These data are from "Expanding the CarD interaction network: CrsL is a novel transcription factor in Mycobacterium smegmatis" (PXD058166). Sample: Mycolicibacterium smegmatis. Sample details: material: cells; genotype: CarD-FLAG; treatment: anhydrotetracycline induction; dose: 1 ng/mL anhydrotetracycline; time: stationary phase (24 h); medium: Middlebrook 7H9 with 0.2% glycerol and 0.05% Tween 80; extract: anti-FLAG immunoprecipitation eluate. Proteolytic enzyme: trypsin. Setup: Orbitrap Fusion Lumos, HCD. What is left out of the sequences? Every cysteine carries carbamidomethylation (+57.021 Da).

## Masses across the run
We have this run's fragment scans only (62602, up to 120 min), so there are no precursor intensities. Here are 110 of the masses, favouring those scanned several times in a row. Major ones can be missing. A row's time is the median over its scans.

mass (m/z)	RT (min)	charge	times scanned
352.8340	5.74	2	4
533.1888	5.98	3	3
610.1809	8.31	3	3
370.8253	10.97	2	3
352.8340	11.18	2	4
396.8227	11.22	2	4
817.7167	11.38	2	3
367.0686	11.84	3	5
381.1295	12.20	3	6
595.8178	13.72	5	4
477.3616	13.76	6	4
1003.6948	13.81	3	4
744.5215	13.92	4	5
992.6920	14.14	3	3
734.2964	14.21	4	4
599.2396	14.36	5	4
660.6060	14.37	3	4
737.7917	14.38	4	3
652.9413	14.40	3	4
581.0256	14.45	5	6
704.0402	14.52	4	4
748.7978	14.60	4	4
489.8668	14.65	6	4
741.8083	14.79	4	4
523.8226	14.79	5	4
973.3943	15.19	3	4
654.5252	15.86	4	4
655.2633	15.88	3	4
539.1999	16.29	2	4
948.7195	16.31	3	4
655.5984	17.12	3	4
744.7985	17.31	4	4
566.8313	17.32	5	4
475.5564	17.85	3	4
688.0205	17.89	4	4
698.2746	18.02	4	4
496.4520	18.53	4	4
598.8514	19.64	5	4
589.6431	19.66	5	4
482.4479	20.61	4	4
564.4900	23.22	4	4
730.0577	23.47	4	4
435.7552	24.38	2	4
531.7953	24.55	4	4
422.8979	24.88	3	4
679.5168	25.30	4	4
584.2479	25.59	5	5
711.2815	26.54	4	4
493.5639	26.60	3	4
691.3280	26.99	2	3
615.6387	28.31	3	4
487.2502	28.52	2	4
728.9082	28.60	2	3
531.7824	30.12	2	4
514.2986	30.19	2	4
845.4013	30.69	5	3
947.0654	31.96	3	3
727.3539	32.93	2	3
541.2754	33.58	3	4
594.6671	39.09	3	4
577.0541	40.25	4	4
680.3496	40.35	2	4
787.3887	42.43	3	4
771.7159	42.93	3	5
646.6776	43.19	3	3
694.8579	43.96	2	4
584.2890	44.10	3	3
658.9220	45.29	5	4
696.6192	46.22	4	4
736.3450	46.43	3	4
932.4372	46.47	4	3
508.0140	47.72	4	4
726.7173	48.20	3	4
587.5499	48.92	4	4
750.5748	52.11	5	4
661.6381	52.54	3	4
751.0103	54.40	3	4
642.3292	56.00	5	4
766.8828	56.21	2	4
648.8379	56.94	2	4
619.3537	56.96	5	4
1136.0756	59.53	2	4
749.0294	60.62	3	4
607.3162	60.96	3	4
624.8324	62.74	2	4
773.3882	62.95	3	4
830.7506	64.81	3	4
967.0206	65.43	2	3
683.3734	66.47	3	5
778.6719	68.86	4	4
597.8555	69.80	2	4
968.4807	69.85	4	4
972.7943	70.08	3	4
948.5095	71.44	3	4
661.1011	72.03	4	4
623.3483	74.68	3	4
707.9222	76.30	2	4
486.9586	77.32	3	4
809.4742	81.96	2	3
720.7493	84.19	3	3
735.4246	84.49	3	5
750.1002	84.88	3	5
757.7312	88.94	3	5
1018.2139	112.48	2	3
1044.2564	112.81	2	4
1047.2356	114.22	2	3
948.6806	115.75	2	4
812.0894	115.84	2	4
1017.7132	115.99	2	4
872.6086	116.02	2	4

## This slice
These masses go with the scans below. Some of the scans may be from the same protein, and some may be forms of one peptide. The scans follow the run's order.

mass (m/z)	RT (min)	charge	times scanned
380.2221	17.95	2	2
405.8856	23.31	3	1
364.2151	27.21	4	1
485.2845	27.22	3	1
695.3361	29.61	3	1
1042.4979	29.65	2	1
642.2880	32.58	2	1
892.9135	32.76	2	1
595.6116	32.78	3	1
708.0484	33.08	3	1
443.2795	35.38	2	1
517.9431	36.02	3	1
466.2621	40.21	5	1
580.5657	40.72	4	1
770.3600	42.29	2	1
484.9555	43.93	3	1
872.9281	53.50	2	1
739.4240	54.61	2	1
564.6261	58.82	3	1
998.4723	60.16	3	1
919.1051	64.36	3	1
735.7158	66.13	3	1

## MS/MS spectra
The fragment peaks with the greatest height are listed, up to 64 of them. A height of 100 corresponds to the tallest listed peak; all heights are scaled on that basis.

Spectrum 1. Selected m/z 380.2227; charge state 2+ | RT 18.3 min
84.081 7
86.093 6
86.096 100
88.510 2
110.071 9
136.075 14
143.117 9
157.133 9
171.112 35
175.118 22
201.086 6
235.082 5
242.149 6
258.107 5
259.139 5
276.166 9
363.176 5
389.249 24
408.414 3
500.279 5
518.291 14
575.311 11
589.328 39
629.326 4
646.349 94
Candidate: LGAELTR [0.99]
Source protein: ATP-dependent Clp protease ATP-binding subunit ClpC1 (clpC1, A0R574)
Fragment matches: 86.096 [L/I immonium] | 646.349 [y6] | 589.328 [y5] | 171.112 [b2] | 389.249 [y3] | 175.118 [y1] | 518.291 [y4] | 143.117 [a2] | 276.166 [y2] | 242.149 [b3] | 201.086 [AE internal] | 259.139 [y2-NH3] | 500.279 [y4-H2O] | 258.107 [GAE internal] | 629.326 [y6-NH3]

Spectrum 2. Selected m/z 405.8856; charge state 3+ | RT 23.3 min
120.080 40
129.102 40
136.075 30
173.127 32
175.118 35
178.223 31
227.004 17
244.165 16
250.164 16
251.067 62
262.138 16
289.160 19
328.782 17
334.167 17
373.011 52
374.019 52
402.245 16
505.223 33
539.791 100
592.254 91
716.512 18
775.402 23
Candidate: HFRPEFLNR [0.45]; HFRPEFINR [0.45]
Source protein: ATP-dependent Clp protease ATP-binding subunit ClpC1 (clpC1, A0R574)
Fragment matches, assuming the first: 539.791 [y8^2+] | 120.080 [F immonium] | 175.118 [y1] | 775.402 [y6] | 289.160 [y2] | 334.167 [b5^2+] | 402.245 [y3]

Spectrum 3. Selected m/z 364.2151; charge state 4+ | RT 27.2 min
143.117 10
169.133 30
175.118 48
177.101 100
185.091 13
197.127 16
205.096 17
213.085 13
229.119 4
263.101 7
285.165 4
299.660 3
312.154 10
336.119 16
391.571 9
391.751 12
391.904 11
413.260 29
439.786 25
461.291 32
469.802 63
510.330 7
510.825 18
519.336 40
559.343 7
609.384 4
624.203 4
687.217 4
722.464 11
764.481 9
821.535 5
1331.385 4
Candidate: GFDPVLGARPLRR [0.90]
Source protein: ATP-dependent Clp protease ATP-binding subunit ClpC1 (clpC1, A0R574)
Fragment matches: 177.101 [a2] | 469.802 [y8^2+] | 175.118 [y1] | 519.336 [y9^2+] | 461.291 [y8-NH3^2+] | 169.133 [PV-CO internal] | 413.260 [y7^2+] | 510.825 [y9-NH3^2+] | 205.096 [b2] | 197.127 [PV internal] | 185.091 [DP-CO internal] | 213.085 [DP internal] | 312.154 [DPV internal] | 263.101 [FD internal] | 559.343 [y10-NH3^2+] | 285.165 [GAR internal]

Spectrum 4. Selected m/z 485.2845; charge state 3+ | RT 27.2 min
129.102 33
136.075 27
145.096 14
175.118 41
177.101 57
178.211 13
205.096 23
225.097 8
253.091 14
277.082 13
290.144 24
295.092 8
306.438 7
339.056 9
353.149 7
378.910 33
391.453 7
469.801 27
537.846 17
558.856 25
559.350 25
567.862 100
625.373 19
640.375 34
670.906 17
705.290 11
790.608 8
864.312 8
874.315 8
The same neutral mass as scan 3, at another charge and at about the same time. Shared peaks include that scan's b2, y1 and y8^2+.
Candidate: GFDPVLGARPLRR [0.90]
Source protein: ATP-dependent Clp protease ATP-binding subunit ClpC1 (clpC1, A0R574)
Fragment matches: 567.862 [y10^2+] | 177.101 [a2] | 175.118 [y1] | 378.910 [y10^3+] | 469.801 [y8^2+] | 559.350 [y10-NH3^2+] | 205.096 [b2] | 625.373 [y11^2+]

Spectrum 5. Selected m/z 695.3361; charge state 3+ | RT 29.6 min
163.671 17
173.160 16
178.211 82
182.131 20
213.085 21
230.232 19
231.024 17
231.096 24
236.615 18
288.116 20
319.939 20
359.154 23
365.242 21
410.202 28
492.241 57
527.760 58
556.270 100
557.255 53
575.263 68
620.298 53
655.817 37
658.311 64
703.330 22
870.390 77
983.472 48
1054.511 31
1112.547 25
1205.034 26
Candidate: RAETAEPDLAGAGAAGAPTAGTE [0.90]
Source protein: ATP-dependent Clp protease ATP-binding subunit ClpC1 (clpC1, A0R574)
Fragment matches: 556.270 [b11^2+] | 870.390 [b8] | 575.263 [y6] | 658.311 [b6] | 527.760 [b10^2+] | 492.241 [b9^2+] | 620.298 [b13^2+] | 557.255 [y6-H2O] | 983.472 [b9] | 655.817 [b14^2+] | 1054.511 [b10] | 231.096 [y2-H2O] | 359.154 [y4-H2O] | 213.085 [PD internal] | 288.116 [y3-H2O]

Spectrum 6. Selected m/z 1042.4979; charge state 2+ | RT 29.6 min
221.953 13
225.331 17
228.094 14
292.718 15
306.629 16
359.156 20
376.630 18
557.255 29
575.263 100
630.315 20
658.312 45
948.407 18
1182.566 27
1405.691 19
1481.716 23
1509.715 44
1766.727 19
Candidate: RAETAEPDLAGAGAAGAPTAGTE [0.60]
Source protein: ATP-dependent Clp protease ATP-binding subunit ClpC1 (clpC1, A0R574), if the peptide is right
Fragment matches: 575.263 [y6] | 658.312 [b6] | 1509.715 [b17] | 557.255 [y6-H2O] | 1182.566 [b12] | 359.156 [y4-H2O]

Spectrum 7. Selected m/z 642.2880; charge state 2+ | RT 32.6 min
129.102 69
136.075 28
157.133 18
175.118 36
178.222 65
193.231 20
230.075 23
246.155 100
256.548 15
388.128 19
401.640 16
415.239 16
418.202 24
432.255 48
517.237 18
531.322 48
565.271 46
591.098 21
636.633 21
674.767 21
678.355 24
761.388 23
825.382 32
Candidate: DNTQM(+15.99)LFGDAR [0.99]
Source protein: NAD(P) transhydrogenase subunit beta (MSMEI_0105, I7FVJ9)
Fragment matches: 246.155 [y2] | 565.271 [y5] | 175.118 [y1] | 825.382 [y7] | 678.355 [y6] | 418.202 [y4] | 761.388 [y7-CH4SO] | 230.075 [b2]

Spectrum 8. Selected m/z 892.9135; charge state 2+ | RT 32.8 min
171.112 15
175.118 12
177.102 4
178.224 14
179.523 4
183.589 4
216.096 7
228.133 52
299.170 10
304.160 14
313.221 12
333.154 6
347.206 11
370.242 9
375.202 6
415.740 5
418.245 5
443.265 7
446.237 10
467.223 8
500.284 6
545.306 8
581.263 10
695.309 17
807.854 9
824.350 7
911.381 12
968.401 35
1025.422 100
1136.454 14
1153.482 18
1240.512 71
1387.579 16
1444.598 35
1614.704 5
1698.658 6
Candidate: AVGLGFSQGGSENNYER [0.99]
Source protein: ATP-dependent Clp protease ATP-binding subunit ClpC1 (clpC1, A0R574)
Fragment matches: 1025.422 [y9] | 1240.512 [y11] | 228.133 [b3] | 968.401 [y8] | 1444.598 [y13] | 1153.482 [y10] | 695.309 [y5] | 1387.579 [y12] | 171.112 [b2] | 304.160 [y2] | 1136.454 [y10-NH3] | 911.381 [y7] | 175.118 [y1] | 581.263 [y4] | 807.854 [y15^2+] | 467.223 [y3] | 545.306 [b6] | 216.096 [SQ internal] | 824.350 [y6] | 375.202 [GLGF internal] | 1614.704 [y15]

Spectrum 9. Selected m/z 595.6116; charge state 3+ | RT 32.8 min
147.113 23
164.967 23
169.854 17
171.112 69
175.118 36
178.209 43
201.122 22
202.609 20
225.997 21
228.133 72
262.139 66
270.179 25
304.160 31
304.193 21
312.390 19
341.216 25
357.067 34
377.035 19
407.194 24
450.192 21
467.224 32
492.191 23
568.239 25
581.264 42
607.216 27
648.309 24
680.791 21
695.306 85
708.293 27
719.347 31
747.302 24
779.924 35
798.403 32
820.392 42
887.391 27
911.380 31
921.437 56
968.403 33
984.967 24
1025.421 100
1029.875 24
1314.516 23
Same neutral mass as scan 8, at another charge and at about the same time. Recurring here: scan 8's y1, y2, y3, y4, y5, y7, y8 and y9.
Candidate: AVGLGFSQGGSENNYER [0.99]
Source protein: ATP-dependent Clp protease ATP-binding subunit ClpC1 (clpC1, A0R574)
Fragment matches: 1025.421 [y9] | 695.306 [y5] | 228.133 [b3] | 171.112 [b2] | 581.264 [y4] | 175.118 [y1] | 968.403 [y8] | 467.224 [y3] | 911.380 [y7] | 304.160 [y2] | 270.179 [VGL internal] | 568.239 [y10-H2O^2+] | 341.216 [b4] | 450.192 [y3-NH3]

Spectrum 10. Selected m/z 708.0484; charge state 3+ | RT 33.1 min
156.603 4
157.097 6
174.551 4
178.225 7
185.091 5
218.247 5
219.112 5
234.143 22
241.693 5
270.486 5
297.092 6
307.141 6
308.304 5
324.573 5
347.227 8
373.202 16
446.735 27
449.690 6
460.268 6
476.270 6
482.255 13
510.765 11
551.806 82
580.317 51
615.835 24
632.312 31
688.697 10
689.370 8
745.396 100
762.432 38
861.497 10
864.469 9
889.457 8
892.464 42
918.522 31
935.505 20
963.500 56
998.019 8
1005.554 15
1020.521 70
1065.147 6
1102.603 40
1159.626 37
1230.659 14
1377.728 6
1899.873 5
Candidate: RPSGSFIFAGPSGVGKTELSK [0.99]
Source protein: ATP-dependent Clp protease ATP-binding subunit ClpC1 (clpC1, A0R574)
Fragment matches: 745.396 [b7] | 551.806 [y11^2+] | 1020.521 [b10] | 963.500 [b9] | 580.317 [y12^2+] | 892.464 [b8] | 1102.603 [y11] | 762.432 [y7] | 1159.626 [y12] | 632.312 [b6] | 918.522 [y9] | 446.735 [b8^2+] | 615.835 [y13^2+] | 234.143 [y2] | 935.505 [a9] | 373.202 [b7^2+] | 1005.554 [y10] | 1230.659 [y13] | 482.255 [b9^2+] | 510.765 [b10^2+] | 861.497 [y8] | 864.469 [a8] | 689.370 [y14^2+] | 347.227 [y3] | 1377.728 [y14] | 157.097 [GV internal] | 476.270 [y4] | 185.091 [PS internal] | 219.112 [FA internal]

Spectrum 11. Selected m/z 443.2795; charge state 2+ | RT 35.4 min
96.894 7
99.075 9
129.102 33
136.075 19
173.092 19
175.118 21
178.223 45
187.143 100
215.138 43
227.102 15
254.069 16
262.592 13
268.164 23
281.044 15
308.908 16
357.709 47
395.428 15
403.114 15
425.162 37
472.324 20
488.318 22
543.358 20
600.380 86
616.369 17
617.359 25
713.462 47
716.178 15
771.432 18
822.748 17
Candidate: ATLGALIAR [0.99]
Source protein: RNA binding protein, contains S1 domain (Putative transcriptional accessory protein, RNA binding) (MSMEI_2765, I7G9M1)
Fragment matches: 600.380 [y6] | 713.462 [y7] | 268.164 [b3-H2O] | 175.118 [y1] | 472.324 [y4] | 543.358 [y5] | 173.092 [b2]

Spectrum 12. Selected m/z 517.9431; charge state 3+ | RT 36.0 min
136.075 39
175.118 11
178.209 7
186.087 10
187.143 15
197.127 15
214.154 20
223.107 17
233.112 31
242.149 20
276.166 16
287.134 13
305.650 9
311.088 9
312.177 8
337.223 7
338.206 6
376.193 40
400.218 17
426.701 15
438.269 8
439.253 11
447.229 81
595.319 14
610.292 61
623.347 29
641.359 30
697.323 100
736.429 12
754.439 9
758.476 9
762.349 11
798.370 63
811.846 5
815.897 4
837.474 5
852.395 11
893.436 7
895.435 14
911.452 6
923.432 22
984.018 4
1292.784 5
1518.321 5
Candidate: QIITGQLTSYASNR [0.99]
Source protein: Binding-protein-dependent transport systems inner membrane component (MSMEI_0625, I7G245)
Fragment matches: 697.323 [y6] | 447.229 [y4] | 798.370 [y7] | 610.292 [y5] | 376.193 [y3] | 136.075 [Y immonium] | 641.359 [b6] | 623.347 [b6-H2O] | 242.149 [b2] | 214.154 [a2] | 400.218 [ITGQ internal] | 287.134 [TGQ internal] | 736.429 [b7-H2O] | 439.253 [b4-NH3] | 175.118 [y1] | 186.087 [GQ internal] | 754.439 [b7] | 305.650 [y5^2+] | 438.269 [b4-H2O] | 337.223 [b3-H2O] | 893.436 [y8-H2O] | 338.206 [b3-NH3] | 911.452 [y8] | 837.474 [b8-H2O]

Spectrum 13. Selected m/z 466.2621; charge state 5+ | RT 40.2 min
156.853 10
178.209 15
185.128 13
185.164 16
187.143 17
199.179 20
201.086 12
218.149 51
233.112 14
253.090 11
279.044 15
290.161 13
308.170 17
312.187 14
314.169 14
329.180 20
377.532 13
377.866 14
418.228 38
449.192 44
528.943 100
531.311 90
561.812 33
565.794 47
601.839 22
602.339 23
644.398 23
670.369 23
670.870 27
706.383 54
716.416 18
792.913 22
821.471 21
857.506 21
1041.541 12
Candidate: FGIHPVAGRLPGHMNVLLAEAK [0.90]
Source protein: NAD(P) transhydrogenase subunit beta (MSMEI_0105, I7FVJ9)
Fragment matches: 528.943 [b15^3+] | 531.311 [y5] | 218.149 [y2] | 418.228 [y4] | 670.870 [b13^2+ isotope] | 644.398 [y6] | 670.369 [b13^2+] | 602.339 [b12^2+ isotope] | 601.839 [b12^2+] | 792.913 [b15^2+] | 857.506 [y8] | 329.180 [y3-H2O] | 308.170 [GIH internal] | 314.169 [LAE internal] | 185.128 [LA internal] | 201.086 [AE internal]

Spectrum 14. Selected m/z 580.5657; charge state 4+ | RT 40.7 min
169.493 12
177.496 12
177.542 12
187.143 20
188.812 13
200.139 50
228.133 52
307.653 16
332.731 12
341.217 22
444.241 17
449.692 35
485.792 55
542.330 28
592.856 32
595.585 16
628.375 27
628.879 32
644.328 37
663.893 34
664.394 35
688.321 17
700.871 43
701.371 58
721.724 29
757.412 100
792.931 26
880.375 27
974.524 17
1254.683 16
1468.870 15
Candidate: SAGDRYETIAATLGARPTTVLR [0.90]
Source protein: Molybdenum transport system permease (modB, A0QTZ1)
Fragment matches: 485.792 [y9^2+] | 664.394 [y13^2+ isotope] | 663.893 [y13^2+] | 592.856 [y11^2+] | 628.879 [y12^2+ isotope] | 542.330 [y10^2+] | 628.375 [y12^2+] | 880.375 [b8]

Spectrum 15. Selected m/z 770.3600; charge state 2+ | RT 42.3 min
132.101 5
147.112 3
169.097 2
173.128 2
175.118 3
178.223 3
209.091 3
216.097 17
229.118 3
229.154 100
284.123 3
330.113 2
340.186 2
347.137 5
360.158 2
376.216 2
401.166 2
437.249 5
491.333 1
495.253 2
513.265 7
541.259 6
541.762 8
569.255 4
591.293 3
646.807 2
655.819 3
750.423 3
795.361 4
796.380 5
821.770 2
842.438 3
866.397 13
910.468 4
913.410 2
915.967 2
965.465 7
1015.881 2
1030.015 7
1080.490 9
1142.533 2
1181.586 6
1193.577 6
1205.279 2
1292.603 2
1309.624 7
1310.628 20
Candidate: TNMLDVANEDYVR [0.99]
Source protein: Binding-protein-dependent transport systems inner membrane component (MSMEI_0625, I7G245)
Fragment matches: 216.097 [b2] | 866.397 [y7] | 1080.490 [y9] | 965.465 [y8] | 1193.577 [y10] | 347.137 [b3] | 437.249 [y3] | 795.361 [y6] | 175.118 [y1] | 360.158 [MLD internal] | 330.113 [b3-NH3]

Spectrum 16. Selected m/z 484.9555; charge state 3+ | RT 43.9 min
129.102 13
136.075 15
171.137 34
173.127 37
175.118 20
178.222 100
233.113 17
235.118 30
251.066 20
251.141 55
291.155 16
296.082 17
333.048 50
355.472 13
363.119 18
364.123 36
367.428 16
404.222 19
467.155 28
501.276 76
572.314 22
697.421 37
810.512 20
Candidate: NLKDLLLAAPAGTR [0.90]
Source protein: RNA binding protein, contains S1 domain (Putative transcriptional accessory protein, RNA binding) (MSMEI_2765, I7G9M1)
Fragment matches: 501.276 [y5] | 251.141 [y5^2+] | 697.421 [b6] | 572.314 [y6] | 810.512 [b7] | 175.118 [y1] | 404.222 [y4]

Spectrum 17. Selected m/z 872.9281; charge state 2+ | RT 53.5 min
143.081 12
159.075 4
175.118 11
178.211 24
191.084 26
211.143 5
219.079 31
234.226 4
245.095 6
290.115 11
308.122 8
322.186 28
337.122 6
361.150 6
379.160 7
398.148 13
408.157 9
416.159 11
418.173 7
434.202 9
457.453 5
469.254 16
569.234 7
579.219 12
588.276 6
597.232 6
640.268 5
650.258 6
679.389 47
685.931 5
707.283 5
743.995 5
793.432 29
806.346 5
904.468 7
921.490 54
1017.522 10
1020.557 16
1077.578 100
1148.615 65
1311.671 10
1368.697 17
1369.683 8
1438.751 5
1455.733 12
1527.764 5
Candidate: SMASGYAGVQNPLFFR [0.99]
Source protein: NAD(P) transhydrogenase subunit beta (MSMEI_0105, I7FVJ9)
Fragment matches: 1077.578 [y9] | 1148.615 [y10] | 921.490 [y7] | 679.389 [y5] | 219.079 [b2] | 793.432 [y6] | 322.186 [y2] | 191.084 [a2] | 1368.697 [y12] | 469.254 [y3] | 1020.557 [y8] | 1455.733 [y13] | 579.219 [b6-H2O] | 175.118 [y1] | 290.115 [b3] | 416.159 [b5-H2O] | 1311.671 [y11] | 308.122 [SGY internal] | 379.160 [ASGY internal] | 904.468 [y7-NH3] | 569.234 [a6] | 650.258 [b7-H2O] | 597.232 [b6] | 806.346 [b9-H2O] | 211.143 [PL internal] | 707.283 [b8-H2O] | 159.075 [AS internal]

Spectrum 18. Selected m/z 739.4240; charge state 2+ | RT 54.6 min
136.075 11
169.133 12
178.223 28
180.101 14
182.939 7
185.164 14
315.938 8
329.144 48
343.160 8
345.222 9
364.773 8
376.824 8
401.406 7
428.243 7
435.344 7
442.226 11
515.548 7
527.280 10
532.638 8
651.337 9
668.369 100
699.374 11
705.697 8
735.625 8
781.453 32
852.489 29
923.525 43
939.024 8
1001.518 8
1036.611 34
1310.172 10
Candidate: VNDILAALPAPERV [0.90]
Source protein: NAD(P) transhydrogenase subunit beta (MSMEI_0105, I7FVJ9)
Fragment matches: 668.369 [y6] | 329.144 [b3] | 923.525 [y9] | 1036.611 [y10] | 781.453 [y7] | 852.489 [y8] | 442.226 [b4] | 651.337 [y6-NH3] | 343.160 [NDI internal]

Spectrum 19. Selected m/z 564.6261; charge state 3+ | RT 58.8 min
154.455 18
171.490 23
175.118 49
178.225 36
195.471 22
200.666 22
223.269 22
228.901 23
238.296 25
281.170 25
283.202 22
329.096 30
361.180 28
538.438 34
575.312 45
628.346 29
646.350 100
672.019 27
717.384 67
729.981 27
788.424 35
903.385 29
Candidate: VSITDSAMVAAATLADR [0.90]
Source protein: ATP-dependent Clp protease ATP-binding subunit ClpC1 (clpC1, A0R574)
Fragment matches: 646.350 [y6] | 717.384 [y7] | 175.118 [y1] | 575.312 [y5] | 788.424 [y8] | 628.346 [y6-H2O] | 361.180 [y3]

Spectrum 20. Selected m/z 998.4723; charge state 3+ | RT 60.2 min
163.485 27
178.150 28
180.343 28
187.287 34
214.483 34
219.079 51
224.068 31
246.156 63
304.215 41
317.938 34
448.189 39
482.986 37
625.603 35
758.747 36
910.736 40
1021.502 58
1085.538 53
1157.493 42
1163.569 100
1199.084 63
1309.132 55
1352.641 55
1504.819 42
Candidate: SMASGYAGVQNPLFFRDNTQMLFGDAR [0.90]
Source protein: NAD(P) transhydrogenase subunit beta (MSMEI_0105, I7FVJ9)
Fragment matches: 1163.569 [y20^2+] | 1199.084 [y21^2+] | 246.156 [y2] | 1021.502 [y17^2+] | 1309.132 [y23^2+] | 1352.641 [y24^2+] | 1085.538 [y18^2+] | 219.079 [b2]

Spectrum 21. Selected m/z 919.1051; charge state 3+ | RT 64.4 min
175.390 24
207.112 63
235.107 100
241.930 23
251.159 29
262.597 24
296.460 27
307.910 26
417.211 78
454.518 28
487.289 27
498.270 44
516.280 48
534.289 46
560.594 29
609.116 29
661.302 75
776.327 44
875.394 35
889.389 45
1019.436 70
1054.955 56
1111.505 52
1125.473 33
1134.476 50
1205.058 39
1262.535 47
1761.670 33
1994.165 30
Candidate: SFISVIAGGFGIENTGAGSDVDYGEHR [0.90]
Source protein: NAD(P) transhydrogenase subunit beta (MSMEI_0105, I7FVJ9)
Fragment matches: 235.107 [b2] | 417.211 [b4-H2O] | 661.302 [y5] | 1019.436 [y20^2+] | 207.112 [a2] | 1054.955 [y21^2+] | 1111.505 [y22^2+] | 1134.476 [y10] | 516.280 [b5-H2O] | 1262.535 [y12] | 534.289 [b5] | 776.327 [y6] | 875.394 [y7]

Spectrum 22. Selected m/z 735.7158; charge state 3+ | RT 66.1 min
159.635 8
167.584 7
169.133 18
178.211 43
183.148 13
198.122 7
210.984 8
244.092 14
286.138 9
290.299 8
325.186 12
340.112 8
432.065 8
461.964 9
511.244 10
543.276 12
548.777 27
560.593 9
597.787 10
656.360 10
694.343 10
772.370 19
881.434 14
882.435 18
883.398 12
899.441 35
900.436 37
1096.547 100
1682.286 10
Candidate: VSADLGLDQPLPVQYVTMMK [0.90]
Source protein: Binding-protein-dependent transport systems inner membrane component (MSMEI_0625, I7G245)
Fragment matches: 1096.547 [y9] | 900.436 [y7] | 899.441 [b9] | 548.777 [y9^2+] | 772.370 [y6] | 881.434 [b9-H2O] | 244.092 [DQ internal] | 883.398 [y7-NH3] | 543.276 [b6] | 325.186 [PVQ internal] | 656.360 [b7] | 286.138 [DLG internal]

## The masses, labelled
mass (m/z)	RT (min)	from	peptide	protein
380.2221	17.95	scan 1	LGAELTR	clpC1
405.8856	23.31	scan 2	HFRPEFLNR (I or L uncertain)	clpC1
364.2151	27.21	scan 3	GFDPVLGARPLRR	clpC1
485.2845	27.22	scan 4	GFDPVLGARPLRR	clpC1
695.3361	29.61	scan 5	RAETAEPDLAGAGAAGAPTAGTE	clpC1
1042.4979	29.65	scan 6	RAETAEPDLAGAGAAGAPTAGTE (uncertain)	clpC1, if the peptide is right
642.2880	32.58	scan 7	DNTQM(+15.99)LFGDAR	NAD(P) transhydrogenase subunit beta (I7FVJ9)
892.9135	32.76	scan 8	AVGLGFSQGGSENNYER	clpC1
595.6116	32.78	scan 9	AVGLGFSQGGSENNYER	clpC1
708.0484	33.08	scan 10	RPSGSFIFAGPSGVGKTELSK	clpC1
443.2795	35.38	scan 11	ATLGALIAR	RNA binding protein, contains S1 domain (Putative transcriptional accessory protein, RNA binding) (I7G9M1)
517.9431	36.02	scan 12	QIITGQLTSYASNR	Binding-protein-dependent transport systems inner membrane component (I7G245)
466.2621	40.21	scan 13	FGIHPVAGRLPGHMNVLLAEAK	NAD(P) transhydrogenase subunit beta (I7FVJ9)
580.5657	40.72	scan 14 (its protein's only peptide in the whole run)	SAGDRYETIAATLGARPTTVLR	modB (rests on one peptide)
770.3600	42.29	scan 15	TNMLDVANEDYVR	Binding-protein-dependent transport systems inner membrane component (I7G245)
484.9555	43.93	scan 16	NLKDLLLAAPAGTR	RNA binding protein, contains S1 domain (Putative transcriptional accessory protein, RNA binding) (I7G9M1)
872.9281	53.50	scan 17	SMASGYAGVQNPLFFR	NAD(P) transhydrogenase subunit beta (I7FVJ9)
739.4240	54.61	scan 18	VNDILAALPAPERV	NAD(P) transhydrogenase subunit beta (I7FVJ9)
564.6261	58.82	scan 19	VSITDSAMVAAATLADR	clpC1
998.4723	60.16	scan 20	SMASGYAGVQNPLFFRDNTQMLFGDAR	NAD(P) transhydrogenase subunit beta (I7FVJ9)
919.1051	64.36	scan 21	SFISVIAGGFGIENTGAGSDVDYGEHR	NAD(P) transhydrogenase subunit beta (I7FVJ9)
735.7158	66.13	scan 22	VSADLGLDQPLPVQYVTMMK	Binding-protein-dependent transport systems inner membrane component (I7G245)

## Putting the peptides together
- Scans 1, 2, 3, 4, 5, 8, 9, 10 and 19: 7 peptides of ATP-dependent Clp protease ATP-binding subunit ClpC1 (clpC1, A0R574). These scans cover residues 127-133, 372-388, 544-564, 676-692, 704-712, 763-775 and 826-848 of its 848 residues. Scan 6 may belong here too.
- Scans 7, 13, 17, 18, 20 and 21: 6 peptides of NAD(P) transhydrogenase subunit beta (MSMEI_0105, I7FVJ9). These scans cover residues 278-304, 354-375, 438-464 and 467-480 of its 480 residues.
- Scans 11 and 16: 2 peptides of RNA binding protein, contains S1 domain (Putative transcriptional accessory protein, RNA binding) (MSMEI_2765, I7G9M1). These scans cover residues 320-333 and 377-385 of its 800 residues.
- Scans 12, 15 and 22: 3 peptides of Binding-protein-dependent transport systems inner membrane component (MSMEI_0625, I7G245). These scans cover residues 52-85 and 202-214 of its 320 residues.